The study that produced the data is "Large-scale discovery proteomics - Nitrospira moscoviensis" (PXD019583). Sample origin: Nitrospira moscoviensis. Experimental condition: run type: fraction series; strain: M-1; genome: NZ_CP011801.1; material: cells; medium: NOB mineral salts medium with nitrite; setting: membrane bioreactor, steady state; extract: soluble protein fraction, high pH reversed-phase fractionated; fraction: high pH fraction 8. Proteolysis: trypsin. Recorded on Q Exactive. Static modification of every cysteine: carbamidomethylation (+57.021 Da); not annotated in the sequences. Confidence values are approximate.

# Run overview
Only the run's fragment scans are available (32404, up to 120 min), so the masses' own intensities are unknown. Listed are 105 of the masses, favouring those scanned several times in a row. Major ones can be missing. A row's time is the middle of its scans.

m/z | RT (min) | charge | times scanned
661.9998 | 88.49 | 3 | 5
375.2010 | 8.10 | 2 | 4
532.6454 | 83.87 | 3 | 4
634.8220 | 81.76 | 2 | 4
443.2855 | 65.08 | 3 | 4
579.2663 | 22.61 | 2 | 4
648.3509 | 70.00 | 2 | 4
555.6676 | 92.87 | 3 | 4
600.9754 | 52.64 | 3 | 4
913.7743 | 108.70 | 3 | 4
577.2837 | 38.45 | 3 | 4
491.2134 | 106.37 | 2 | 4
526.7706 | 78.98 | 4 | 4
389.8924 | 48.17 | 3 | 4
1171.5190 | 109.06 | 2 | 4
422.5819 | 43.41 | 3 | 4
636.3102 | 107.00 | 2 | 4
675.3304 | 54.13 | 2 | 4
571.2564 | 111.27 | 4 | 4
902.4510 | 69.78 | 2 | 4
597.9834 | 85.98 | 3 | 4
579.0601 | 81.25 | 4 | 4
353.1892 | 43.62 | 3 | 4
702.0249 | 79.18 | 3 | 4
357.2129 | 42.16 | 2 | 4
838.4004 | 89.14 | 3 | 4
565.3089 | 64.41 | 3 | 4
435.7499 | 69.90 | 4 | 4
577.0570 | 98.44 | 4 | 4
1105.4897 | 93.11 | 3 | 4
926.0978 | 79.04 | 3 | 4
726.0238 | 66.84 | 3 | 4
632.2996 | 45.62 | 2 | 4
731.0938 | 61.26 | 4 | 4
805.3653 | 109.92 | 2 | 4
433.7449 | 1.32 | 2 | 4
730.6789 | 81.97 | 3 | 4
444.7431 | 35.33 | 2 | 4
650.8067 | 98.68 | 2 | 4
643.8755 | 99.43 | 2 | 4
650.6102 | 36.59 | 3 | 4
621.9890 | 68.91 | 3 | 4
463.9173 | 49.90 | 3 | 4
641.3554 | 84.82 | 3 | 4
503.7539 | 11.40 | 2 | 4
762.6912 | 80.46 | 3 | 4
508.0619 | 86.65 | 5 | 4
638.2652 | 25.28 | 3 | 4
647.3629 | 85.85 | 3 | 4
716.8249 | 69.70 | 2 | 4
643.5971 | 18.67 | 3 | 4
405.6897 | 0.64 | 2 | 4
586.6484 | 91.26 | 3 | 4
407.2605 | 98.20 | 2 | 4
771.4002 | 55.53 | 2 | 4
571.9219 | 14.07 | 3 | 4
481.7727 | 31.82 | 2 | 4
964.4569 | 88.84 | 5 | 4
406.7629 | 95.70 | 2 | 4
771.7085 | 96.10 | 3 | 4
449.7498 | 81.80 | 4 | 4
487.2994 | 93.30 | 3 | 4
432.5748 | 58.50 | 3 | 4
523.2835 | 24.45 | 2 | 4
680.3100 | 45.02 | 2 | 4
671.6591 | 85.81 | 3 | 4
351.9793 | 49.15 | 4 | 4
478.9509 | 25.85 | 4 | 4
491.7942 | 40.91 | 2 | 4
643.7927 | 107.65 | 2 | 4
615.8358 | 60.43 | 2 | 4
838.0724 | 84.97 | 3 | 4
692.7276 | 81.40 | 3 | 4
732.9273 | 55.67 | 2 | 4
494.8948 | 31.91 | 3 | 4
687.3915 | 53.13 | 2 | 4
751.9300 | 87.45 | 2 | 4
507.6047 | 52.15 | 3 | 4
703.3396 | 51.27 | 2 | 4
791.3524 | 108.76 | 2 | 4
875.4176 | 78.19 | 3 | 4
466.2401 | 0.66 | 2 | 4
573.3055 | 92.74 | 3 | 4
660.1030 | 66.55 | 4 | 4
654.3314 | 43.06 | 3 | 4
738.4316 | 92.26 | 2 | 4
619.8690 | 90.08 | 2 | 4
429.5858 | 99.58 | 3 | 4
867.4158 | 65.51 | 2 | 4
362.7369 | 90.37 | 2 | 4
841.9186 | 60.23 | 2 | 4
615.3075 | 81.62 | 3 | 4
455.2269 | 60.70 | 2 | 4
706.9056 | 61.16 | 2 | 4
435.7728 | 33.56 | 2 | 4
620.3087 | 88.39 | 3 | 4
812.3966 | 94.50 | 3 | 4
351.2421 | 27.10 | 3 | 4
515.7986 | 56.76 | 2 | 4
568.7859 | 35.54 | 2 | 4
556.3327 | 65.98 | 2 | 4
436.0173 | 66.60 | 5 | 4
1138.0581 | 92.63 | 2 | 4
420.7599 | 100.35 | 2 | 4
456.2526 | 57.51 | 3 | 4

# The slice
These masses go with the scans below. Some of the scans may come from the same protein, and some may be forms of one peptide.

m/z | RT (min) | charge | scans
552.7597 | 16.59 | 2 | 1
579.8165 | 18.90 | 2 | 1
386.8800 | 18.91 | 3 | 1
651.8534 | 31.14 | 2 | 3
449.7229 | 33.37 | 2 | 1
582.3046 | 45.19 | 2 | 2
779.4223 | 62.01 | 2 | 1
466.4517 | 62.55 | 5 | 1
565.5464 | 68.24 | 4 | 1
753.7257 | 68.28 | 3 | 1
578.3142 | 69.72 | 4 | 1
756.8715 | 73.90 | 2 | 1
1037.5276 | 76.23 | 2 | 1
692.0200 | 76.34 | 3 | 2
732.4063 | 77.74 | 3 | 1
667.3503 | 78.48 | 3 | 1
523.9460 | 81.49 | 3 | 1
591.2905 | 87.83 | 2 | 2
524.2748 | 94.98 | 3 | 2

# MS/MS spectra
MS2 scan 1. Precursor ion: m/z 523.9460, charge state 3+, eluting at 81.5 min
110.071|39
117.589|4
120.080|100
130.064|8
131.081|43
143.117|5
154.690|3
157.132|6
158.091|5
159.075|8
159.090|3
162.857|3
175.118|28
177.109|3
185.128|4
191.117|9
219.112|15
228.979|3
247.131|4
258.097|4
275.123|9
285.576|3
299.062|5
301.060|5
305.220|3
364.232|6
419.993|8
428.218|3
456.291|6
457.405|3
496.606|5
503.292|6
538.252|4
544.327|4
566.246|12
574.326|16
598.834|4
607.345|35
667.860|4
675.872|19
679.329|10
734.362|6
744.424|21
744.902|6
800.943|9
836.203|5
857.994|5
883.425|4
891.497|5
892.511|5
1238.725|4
What each peak is: 120.08 imm. F, 110.07 imm. H, 175.12 y1, 744.42 y7, 574.33 y5, 566.25 b5, 679.33 b6, 503.29 y4, 157.13 internal-AL-CO, 158.09 y1-NH3, 891.50 y8, 883.43 b8, 538.25 a5, 185.13 internal-AL, 159.09 imm. W
Ranked matches:
1. HNGWALFGLAQSLR - 0.99

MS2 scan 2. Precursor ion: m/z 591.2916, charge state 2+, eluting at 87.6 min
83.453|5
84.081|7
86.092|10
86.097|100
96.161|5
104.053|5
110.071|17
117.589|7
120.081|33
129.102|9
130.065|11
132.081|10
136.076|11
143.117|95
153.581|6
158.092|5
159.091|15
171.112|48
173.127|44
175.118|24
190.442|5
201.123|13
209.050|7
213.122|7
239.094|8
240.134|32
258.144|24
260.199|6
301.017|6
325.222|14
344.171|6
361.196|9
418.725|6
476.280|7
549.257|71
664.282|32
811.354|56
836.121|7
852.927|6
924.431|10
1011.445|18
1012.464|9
What each peak is: 86.10 imm. L/I, 143.12 a2, 549.26 y4, 811.35 y6, 171.11 b2, 173.13 internal-LS-CO, 120.08 imm. F, 240.13 b3-H2O, 664.28 y5, 175.12 y1, 258.14 b3, 159.09 imm. W, 201.12 internal-LS, 924.43 y7, 361.20 y2, 344.17 y2-NH3, 104.05 imm. M, 158.09 y1-NH3
Ranked matches:
1. GLSLFDGMWR - 0.99

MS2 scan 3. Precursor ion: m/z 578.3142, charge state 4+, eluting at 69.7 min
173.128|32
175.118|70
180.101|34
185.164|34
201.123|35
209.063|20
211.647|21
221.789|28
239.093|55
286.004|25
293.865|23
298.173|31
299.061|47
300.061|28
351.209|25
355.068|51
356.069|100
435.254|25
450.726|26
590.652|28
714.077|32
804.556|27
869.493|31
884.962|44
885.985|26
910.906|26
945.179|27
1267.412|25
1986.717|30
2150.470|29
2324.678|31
What each peak is: 175.12 y1, 884.96 y16²⁺, 869.49 y7, 298.17 b3, 351.21 y5²⁺, 435.25 y7²⁺
Ranked matches:
1. LPSLMPGAGHLVHMPAHIYIR - 0.90

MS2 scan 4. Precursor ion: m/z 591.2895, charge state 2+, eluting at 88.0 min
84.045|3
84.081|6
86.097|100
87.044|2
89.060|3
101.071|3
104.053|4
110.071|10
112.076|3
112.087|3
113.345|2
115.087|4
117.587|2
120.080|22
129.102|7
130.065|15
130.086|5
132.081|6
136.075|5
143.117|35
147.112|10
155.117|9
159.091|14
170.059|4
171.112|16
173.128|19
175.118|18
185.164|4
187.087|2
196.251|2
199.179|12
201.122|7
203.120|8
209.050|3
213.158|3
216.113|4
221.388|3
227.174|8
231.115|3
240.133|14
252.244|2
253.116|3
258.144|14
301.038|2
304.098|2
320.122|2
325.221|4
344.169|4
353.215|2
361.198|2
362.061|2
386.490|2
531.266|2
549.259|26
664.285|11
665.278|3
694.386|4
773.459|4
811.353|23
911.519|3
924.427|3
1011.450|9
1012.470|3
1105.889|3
The same precursor as scan 2 and at about the same time. Recurring here: that scan's b2, b3, y1, y2, y4, y5 and y6.
What each peak is: 86.10 imm. L/I, 143.12 a2, 549.26 y4, 811.35 y6, 120.08 imm. F, 173.13 internal-LS-CO, 175.12 y1, 171.11 b2, 258.14 b3, 159.09 imm. W, 240.13 b3-H2O, 664.29 y5, 201.12 internal-LS, 344.17 y2-NH3, 104.05 imm. M, 112.09 imm. R-NH3, 304.10 internal-DGM, 353.22 b4-H2O, 361.20 y2, 320.12 internal-FDG
Ranked matches:
1. GLSLFDGMWR - 0.99

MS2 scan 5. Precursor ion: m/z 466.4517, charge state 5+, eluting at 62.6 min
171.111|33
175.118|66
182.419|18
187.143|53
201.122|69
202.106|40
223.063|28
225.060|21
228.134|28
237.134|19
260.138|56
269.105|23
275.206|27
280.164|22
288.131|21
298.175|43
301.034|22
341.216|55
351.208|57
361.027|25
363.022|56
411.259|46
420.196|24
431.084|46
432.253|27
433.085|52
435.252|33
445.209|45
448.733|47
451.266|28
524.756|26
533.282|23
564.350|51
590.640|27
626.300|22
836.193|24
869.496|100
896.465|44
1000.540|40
What each peak is: 869.50 y7, 175.12 y1, 351.21 y5²⁺, 564.35 y4, 411.26 b4, 445.21 internal-PSLM[Oxidation], 298.18 b3, 1000.54 y8, 435.25 y7²⁺, 451.27 y3, 420.20 internal-PGAGH, 533.28 internal-PGAGHL, 280.16 b3-H2O
Ranked matches:
1. LPSLM[Oxidation]PGAGHLVHMPAHIYIR isolated at M+2 - 0.55
2. LPSLMPGAGHLVHM[Oxidation]PAHIYIR isolated at M+2 - 0.15
3. LPSLMP[Oxidation]GAGHLVHMPAHIYIR isolated at M+2 - 0.10
4. none of these - 0.20
Localization is not certain.

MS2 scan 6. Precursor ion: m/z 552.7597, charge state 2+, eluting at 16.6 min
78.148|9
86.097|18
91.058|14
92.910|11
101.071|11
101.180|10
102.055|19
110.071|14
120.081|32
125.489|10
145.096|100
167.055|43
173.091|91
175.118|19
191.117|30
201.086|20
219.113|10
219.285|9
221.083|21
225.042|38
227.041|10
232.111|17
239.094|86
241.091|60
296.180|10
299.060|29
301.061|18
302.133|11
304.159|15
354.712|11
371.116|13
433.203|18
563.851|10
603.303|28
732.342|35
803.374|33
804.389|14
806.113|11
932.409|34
What each peak is: 145.10 a2, 173.09 b2, 732.34 y6, 932.41 y8, 803.37 y7, 603.30 y5, 175.12 y1, 102.06 imm. E, 433.20 y3, 304.16 y2, 302.13 b3
Ranked matches:
1. TAEAEAVEER - 0.99

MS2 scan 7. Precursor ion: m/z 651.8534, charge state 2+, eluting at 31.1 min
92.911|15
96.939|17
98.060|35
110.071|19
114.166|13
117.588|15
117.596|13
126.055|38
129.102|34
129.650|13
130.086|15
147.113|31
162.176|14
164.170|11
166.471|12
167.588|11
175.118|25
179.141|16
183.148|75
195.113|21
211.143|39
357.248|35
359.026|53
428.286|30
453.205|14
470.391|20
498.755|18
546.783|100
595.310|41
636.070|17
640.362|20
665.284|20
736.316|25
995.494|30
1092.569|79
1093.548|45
What each peak is: 546.78 y11²⁺, 1092.57 y11, 183.15 a2, 595.31 y12²⁺, 211.14 b2, 357.25 y3, 129.10 y1-H2O, 147.11 y1, 428.29 y4, 195.11 internal-PP, 640.36 y6, 130.09 y1-NH3, 453.21 internal-PPSGN
Ranked matches:
1. IPPPSGNPDAPLK - 0.99

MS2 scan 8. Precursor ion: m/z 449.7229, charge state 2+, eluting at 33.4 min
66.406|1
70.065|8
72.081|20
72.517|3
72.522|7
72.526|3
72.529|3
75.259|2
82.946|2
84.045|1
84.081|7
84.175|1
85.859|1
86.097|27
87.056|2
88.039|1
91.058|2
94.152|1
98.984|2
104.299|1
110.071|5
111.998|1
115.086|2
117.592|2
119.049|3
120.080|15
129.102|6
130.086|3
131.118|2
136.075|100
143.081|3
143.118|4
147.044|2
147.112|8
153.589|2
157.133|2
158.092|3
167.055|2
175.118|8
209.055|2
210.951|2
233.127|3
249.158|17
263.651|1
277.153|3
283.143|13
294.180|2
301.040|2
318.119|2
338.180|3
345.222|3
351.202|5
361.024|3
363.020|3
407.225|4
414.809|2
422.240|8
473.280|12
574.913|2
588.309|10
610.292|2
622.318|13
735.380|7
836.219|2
What each peak is: 136.08 imm. Y, 86.10 imm. L/I, 120.08 imm. F, 283.14 a2, 473.28 y4, 588.31 y5, 175.12 y1, 735.38 y6, 345.22 y3, 158.09 y1-NH3, 84.05 imm. Q-NH3, 88.04 imm. D
Ranked matches:
1. YFDQGLR - 0.99

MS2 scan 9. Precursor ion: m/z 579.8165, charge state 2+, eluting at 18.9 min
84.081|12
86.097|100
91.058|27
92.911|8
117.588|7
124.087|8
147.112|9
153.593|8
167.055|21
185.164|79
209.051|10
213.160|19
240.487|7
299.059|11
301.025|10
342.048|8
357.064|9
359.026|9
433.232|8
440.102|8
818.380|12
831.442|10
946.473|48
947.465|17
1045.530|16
What each peak is: 86.10 imm. L/I, 185.16 a2, 946.47 y9, 213.16 b2, 1045.53 y10, 84.08 imm. K-NH3, 831.44 y8, 147.11 y1
Ranked matches:
1. IVDGSVRPGMK - 0.90

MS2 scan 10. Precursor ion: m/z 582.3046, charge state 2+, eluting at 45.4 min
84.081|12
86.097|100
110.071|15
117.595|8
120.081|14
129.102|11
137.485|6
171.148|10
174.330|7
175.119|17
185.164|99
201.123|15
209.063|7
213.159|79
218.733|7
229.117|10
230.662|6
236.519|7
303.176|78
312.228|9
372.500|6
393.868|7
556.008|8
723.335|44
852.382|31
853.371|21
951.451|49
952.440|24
What each peak is: 86.10 imm. L/I, 185.16 a2, 213.16 b2, 303.18 y2, 951.45 y8, 723.34 y6, 852.38 y7, 175.12 y1, 201.12 internal-VE-CO, 120.08 imm. F, 229.12 internal-VE, 312.23 b3
Ranked matches:
1. IVVEGFTDQR - 0.99

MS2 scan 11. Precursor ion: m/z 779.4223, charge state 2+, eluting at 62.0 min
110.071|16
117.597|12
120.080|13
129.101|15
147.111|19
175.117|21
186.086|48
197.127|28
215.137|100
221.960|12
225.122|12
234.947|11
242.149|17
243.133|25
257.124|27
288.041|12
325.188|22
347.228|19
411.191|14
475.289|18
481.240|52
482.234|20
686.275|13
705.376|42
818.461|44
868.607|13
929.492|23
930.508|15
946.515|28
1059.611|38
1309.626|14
What each peak is: 215.14 a2, 481.24 b5-H2O, 186.09 internal-AN, 818.46 y7, 705.38 y6, 1059.61 y9, 946.52 y8, 257.12 internal-ANA, 243.13 b2, 929.49 y8-NH3, 147.11 y1, 347.23 y3, 475.29 y4, 242.15 internal-LQ, 129.10 y1-H2O, 411.19 b4-NH3, 225.12 b2-H2O
Ranked matches:
1. EIANALQITEQTVK - 0.99

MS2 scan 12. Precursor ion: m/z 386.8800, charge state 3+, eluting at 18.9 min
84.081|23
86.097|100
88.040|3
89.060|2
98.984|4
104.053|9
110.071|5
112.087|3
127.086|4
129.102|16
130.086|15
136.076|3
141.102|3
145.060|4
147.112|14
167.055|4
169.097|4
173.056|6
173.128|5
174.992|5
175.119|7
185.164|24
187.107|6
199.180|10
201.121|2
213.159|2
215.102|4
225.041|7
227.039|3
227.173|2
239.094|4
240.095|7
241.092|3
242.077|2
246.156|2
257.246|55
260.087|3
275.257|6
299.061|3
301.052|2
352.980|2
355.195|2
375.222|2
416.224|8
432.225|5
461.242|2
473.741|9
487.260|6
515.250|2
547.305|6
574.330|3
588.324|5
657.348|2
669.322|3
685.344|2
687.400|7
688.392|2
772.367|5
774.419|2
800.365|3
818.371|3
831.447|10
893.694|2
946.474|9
The same neutral mass as scan 9, at another charge and at about the same time. Shared peaks include that scan's b2, y1, y8 and y9.
What each peak is: 86.10 imm. L/I, 185.16 a2, 84.08 imm. K-NH3, 129.10 y1-H2O, 130.09 y1-NH3, 147.11 y1, 831.45 y8, 104.05 imm. M, 946.47 y9, 473.74 y9²⁺, 416.22 y8²⁺, 687.40 y6, 187.11 internal-SV, 173.06 internal-DG, 432.23 y4, 588.32 y5, 169.10 internal-SV-H2O, 215.10 internal-VD, 145.06 internal-GS, 88.04 imm. D, 260.09 internal-DGS, 112.09 imm. R-NH3, 242.08 internal-DGS-H2O, 213.16 b2, 774.42 y7
Ranked matches:
1. IVDGSVRPGMK - 0.99

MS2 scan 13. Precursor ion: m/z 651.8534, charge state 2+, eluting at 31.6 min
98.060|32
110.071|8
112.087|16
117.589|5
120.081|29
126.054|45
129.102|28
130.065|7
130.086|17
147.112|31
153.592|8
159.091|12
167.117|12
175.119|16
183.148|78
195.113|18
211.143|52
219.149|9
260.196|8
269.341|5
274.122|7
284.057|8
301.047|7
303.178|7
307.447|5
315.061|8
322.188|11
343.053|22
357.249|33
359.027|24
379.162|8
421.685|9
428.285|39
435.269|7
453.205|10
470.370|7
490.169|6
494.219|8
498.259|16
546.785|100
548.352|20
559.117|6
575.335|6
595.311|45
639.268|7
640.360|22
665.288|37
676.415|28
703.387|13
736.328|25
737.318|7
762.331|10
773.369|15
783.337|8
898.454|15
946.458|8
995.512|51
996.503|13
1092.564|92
Same precursor as scan 7 and at about the same time. The peaks in common include scan 7's b2, y1, y3, y4, y6, y11, y11²⁺ and y12²⁺.
What each peak is: 546.79 y11²⁺, 1092.56 y11, 183.15 a2, 211.14 b2, 995.51 y10, 595.31 y12²⁺, 428.29 y4, 357.25 y3, 147.11 y1, 129.10 y1-H2O, 640.36 y6, 195.11 internal-PP, 130.09 y1-NH3, 498.26 y10²⁺, 898.45 y9, 167.12 internal-PP-CO, 453.21 internal-PPSGN, 946.46 b10, 260.20 y2
Ranked matches:
1. IPPPSGNPDAPLK - 0.99

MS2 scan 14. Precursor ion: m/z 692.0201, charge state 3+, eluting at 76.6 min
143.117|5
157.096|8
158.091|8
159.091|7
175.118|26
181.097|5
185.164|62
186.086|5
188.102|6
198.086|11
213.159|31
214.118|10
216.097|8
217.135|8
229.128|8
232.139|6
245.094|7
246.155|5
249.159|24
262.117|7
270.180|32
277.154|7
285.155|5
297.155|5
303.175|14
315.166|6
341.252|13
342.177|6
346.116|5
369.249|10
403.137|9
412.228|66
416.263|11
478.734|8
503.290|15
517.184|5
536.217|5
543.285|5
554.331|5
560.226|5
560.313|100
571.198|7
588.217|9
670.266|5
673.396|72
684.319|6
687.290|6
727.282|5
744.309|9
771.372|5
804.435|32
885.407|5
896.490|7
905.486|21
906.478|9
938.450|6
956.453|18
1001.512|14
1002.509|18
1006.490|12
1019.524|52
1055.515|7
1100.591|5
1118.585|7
What each peak is: 560.31 y6, 673.40 y7, 185.16 a2, 1019.52 y10, 270.18 b3, 804.44 y8, 213.16 b2, 175.12 y1, 905.49 y9, 956.45 b11, 1002.51 y10-NH3, 503.29 y5, 1001.51 y10-H2O, 341.25 a4, 198.09 internal-NT-H2O, 416.26 y4, 214.12 internal-VN, 369.25 b4, 403.14 internal-AGCN, 158.09 y1-NH3, 216.10 internal-NT, 157.10 internal-GV, 229.13 y2-NH3, 1118.59 y11, 1055.52 b12, 938.45 b11-H2O, 315.17 internal-VNT, 188.10 internal-NT-CO, 885.41 b10, 246.16 y2, 346.12 internal-CNA, 186.09 internal-NA, 1100.59 y11-H2O, 554.33 b7, 285.16 internal-NAV, 297.16 internal-VNT-H2O, 771.37 b9, 543.29 y6-NH3
Ranked matches:
1. VIGVGGAGCNAVNTMIGSGLAR - 0.99

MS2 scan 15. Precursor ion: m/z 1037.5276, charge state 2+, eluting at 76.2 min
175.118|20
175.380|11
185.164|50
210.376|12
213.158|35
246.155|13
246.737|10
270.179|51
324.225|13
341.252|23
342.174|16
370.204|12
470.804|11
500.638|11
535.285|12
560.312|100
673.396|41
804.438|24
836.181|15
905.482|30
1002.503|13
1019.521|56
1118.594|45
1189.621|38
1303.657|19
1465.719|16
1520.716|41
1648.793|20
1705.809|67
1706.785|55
Same neutral mass as scan 14, at another charge and at about the same time. The peaks in common include scan 14's y1, y2, y6, y7, y8, y9, y10 and y11.
What each peak is: 560.31 y6, 1705.81 y18, 1019.52 y10, 270.18 b3, 185.16 a2, 1118.59 y11, 673.40 y7, 1520.72 y15, 1189.62 y12, 213.16 b2, 905.48 y9, 804.44 y8, 1648.79 y17, 175.12 y1, 246.16 y2, 1002.50 y10-NH3
Ranked matches:
1. VIGVGGAGCNAVNTMIGSGLAR - 0.99

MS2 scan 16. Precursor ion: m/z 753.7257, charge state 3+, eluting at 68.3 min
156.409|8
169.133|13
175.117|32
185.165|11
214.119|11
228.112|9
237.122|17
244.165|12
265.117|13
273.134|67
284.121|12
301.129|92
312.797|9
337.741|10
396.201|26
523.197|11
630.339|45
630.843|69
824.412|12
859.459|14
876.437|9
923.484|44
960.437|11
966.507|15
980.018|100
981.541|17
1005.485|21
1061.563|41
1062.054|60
What each peak is: 980.02 y19²⁺, 301.13 b2, 273.13 a2, 923.48 y18²⁺, 1061.56 y20²⁺, 175.12 y1, 396.20 b3-H2O, 1005.49 y9, 859.46 y16²⁺, 876.44 b17²⁺
Ranked matches:
1. HYLGAALLMAGRPAEAEAVYR - 0.90

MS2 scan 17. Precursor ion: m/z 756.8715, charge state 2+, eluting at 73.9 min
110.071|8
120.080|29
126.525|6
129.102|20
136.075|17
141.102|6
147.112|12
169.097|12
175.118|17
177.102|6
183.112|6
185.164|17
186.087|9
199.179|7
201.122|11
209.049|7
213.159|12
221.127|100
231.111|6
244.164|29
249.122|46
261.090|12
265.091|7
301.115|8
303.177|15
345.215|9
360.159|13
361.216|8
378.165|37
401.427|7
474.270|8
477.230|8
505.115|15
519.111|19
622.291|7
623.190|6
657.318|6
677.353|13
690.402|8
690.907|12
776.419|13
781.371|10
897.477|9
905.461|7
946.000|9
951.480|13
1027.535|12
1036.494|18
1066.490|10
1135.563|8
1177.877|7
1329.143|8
What each peak is: 221.13 a2, 249.12 b2, 378.17 b3, 244.16 y2, 120.08 imm. F, 129.10 y1-H2O, 1036.49 y9, 776.42 y7, 677.35 y6, 360.16 b3-H2O, 147.11 y1, 261.09 internal-ME, 186.09 internal-GQ, 345.22 y3, 477.23 b4, 1135.56 y10, 474.27 y4-H2O, 905.46 y8, 231.11 b2-H2O
Ranked matches:
1. TFEVMEVGQFTPK - 0.99

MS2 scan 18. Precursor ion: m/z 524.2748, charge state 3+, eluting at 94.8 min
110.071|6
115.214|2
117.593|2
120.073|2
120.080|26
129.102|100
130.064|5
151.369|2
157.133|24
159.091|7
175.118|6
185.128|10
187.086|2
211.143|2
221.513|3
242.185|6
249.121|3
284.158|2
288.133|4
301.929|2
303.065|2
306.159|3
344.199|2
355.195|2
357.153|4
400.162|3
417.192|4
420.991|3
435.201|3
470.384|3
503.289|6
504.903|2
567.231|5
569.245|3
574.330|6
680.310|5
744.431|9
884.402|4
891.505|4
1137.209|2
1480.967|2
Relative to scan 1, the neutral mass is about 0.99 Da heavier. The peaks in common include scan 1's y1, y4, y5, y7 and y8. Shifted by that mass: scan 1's b5 to 567.23, b6 to 680.31, b8 to 884.40.
What each peak is: 120.08 imm. F, 744.43 y7, 159.09 imm. W, 110.07 imm. H, 175.12 y1, 574.33 y5, 503.29 y4, 567.23 b5, 680.31 b6, 884.40 b8, 891.51 y8
Ranked matches:
1. HN[Deamidated]GWALFGLAQSLR - 0.95

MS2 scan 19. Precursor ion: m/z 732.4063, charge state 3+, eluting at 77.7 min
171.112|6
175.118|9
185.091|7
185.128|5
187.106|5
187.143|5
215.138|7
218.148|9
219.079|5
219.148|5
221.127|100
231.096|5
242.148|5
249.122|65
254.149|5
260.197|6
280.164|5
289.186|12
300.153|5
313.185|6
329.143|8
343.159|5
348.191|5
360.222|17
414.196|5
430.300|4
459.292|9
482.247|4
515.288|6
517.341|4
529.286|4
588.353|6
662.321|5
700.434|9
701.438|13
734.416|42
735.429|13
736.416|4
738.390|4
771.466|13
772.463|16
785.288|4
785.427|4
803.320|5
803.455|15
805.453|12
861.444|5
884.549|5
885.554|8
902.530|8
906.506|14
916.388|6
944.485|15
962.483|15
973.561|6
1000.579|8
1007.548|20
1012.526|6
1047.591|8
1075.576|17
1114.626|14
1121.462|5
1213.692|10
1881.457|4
What each peak is: 734.42 y6, 1007.55 y9, 1075.58 b9, 962.48 b8, 944.49 b8-H2O, 906.51 y8, 805.45 y7, 175.12 y1, 215.14 a2, 861.44 b7, 529.29 b9-H2O²⁺
Ranked matches:
1. LEREYGLTLITTAPTVVYR - 0.90

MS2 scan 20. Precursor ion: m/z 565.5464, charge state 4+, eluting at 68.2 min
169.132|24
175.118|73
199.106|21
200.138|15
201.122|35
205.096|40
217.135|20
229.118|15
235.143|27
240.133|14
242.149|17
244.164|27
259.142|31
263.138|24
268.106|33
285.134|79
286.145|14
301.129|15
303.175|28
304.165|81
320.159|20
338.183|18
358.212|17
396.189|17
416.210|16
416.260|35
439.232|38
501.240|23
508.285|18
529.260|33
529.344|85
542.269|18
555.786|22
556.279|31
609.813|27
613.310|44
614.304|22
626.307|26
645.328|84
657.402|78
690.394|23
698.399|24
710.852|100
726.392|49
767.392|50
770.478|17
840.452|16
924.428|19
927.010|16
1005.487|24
The same neutral mass as scan 16, in a different charge state and at about the same time. Recurring here: that scan's b2, y1 and y9.
What each peak is: 710.85 y13²⁺, 645.33 y12²⁺, 175.12 y1, 767.39 y14²⁺, 726.39 b7, 613.31 b6, 609.81 y11²⁺, 698.40 a7, 1005.49 y9, 508.29 y4, 542.27 b5, 338.18 y2, 242.15 internal-LGA, 416.21 internal-MAGR, 301.13 b2
Ranked matches:
1. HYLGAALLMAGRPAEAEAVYR - 0.99
Likely also present: FHPFPPSNLQLIQR/3 at m/z 565.31, with 285.13 b2, 303.18 y2, 416.26 y3, 529.34 y4, 626.31 b5, 657.40 y5, 924.43 b8

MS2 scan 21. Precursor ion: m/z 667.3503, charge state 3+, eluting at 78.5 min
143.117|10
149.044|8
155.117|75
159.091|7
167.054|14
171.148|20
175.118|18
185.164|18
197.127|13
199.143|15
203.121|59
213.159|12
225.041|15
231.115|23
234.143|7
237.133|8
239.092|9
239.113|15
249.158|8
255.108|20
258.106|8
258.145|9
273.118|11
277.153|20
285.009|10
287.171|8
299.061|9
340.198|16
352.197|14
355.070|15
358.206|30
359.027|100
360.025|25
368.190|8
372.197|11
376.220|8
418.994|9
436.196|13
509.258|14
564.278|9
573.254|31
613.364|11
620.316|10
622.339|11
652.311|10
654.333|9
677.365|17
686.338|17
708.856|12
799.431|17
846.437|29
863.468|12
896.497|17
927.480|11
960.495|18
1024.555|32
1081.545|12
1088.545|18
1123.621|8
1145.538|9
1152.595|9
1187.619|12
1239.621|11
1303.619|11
What each peak is: 573.25 y4, 255.11 b4-H2O, 175.12 y1, 686.34 y5, 509.26 y4-CH4SO, 436.20 y3, 708.86 y12²⁺, 273.12 b4, 622.34 y5-CH4SO, 372.20 y3-CH4SO, 927.48 y7, 1239.62 y11-CH4SO, 1303.62 y11, 620.32 y11-CH4SO²⁺, 652.31 y11²⁺, 1152.60 y10-CH4SO, 564.28 y9-H2O²⁺, 368.19 b5-H2O
Ranked matches:
1. AGSGIVVLSASMQLLHM[Oxidation]NR - 0.99
Likely also present: VMFSPNHVGAPWLEM[Oxidation]IR/3 at m/z 667.33, with 231.12 b2, 677.37 y5, 960.50 y7, 1088.55 y9, 1187.62 y10

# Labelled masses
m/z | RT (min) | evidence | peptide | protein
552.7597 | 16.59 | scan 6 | TAEAEAVEER | Uncharacterized protein (A0A0K2GJT0)
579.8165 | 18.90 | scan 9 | IVDGSVRPGMK | lepA
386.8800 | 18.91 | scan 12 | IVDGSVRPGMK | lepA
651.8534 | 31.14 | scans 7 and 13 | IPPPSGNPDAPLK | lepA
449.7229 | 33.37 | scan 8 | YFDQGLR | Uncharacterized protein (A0A0K2GJT0)
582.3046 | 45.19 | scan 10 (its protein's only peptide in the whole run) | IVVEGFTDQR | OmpA/MotB domain protein (A0A0K2GFK3) (rests on one peptide)
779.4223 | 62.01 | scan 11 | EIANALQITEQTVK | HTH luxR-type domain-containing protein (A0A0K2GFT1)
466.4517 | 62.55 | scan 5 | LPSLM[Oxidation]PGAGHLVHMPAHIYIR isolated at M+2 (site uncertain) | Uncharacterized protein (A0A0K2GJT0)
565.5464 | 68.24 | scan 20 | HYLGAALLMAGRPAEAEAVYR | Uncharacterized protein (A0A0K2GJT0)
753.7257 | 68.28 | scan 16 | HYLGAALLMAGRPAEAEAVYR | Uncharacterized protein (A0A0K2GJT0)
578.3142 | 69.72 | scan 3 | LPSLMPGAGHLVHMPAHIYIR | Uncharacterized protein (A0A0K2GJT0)
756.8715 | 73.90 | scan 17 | TFEVMEVGQFTPK | lepA
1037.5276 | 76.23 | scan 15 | VIGVGGAGCNAVNTMIGSGLAR | ftsZ
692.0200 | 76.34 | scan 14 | VIGVGGAGCNAVNTMIGSGLAR | ftsZ
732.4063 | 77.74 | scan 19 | LEREYGLTLITTAPTVVYR | lepA
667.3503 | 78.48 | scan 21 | AGSGIVVLSASMQLLHM[Oxidation]NR | HTH luxR-type domain-containing protein (A0A0K2GFT1)
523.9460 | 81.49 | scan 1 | HNGWALFGLAQSLR | Uncharacterized protein (A0A0K2GJT0)
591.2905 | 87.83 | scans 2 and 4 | GLSLFDGMWR | Uncharacterized protein (A0A0K2GJT0)
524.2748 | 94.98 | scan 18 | HN[Deamidated]GWALFGLAQSLR | Uncharacterized protein (A0A0K2GJT0)

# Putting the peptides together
- Scans 1, 2, 3, 4, 5, 6, 8, 16, 18 and 20: 6 peptides of Uncharacterized protein (NITMOv2_4828, A0A0K2GJT0). These scans cover residues 85-91, 273-293, 400-409, 503-523, 531-544 and 549-558 of its 575 residues.
- Scans 7, 9, 12, 13, 17 and 19: 4 peptides of Elongation factor 4 (lepA, A0A0K2GGF0). These scans cover residues 181-193, 213-223, 232-244 and 356-374 of its 599 residues.
- Scans 11 and 21: 2 peptides of HTH luxR-type domain-containing protein (NITMOv2_3419, A0A0K2GFT1). These scans cover residues 19-37 and 164-177 of its 202 residues.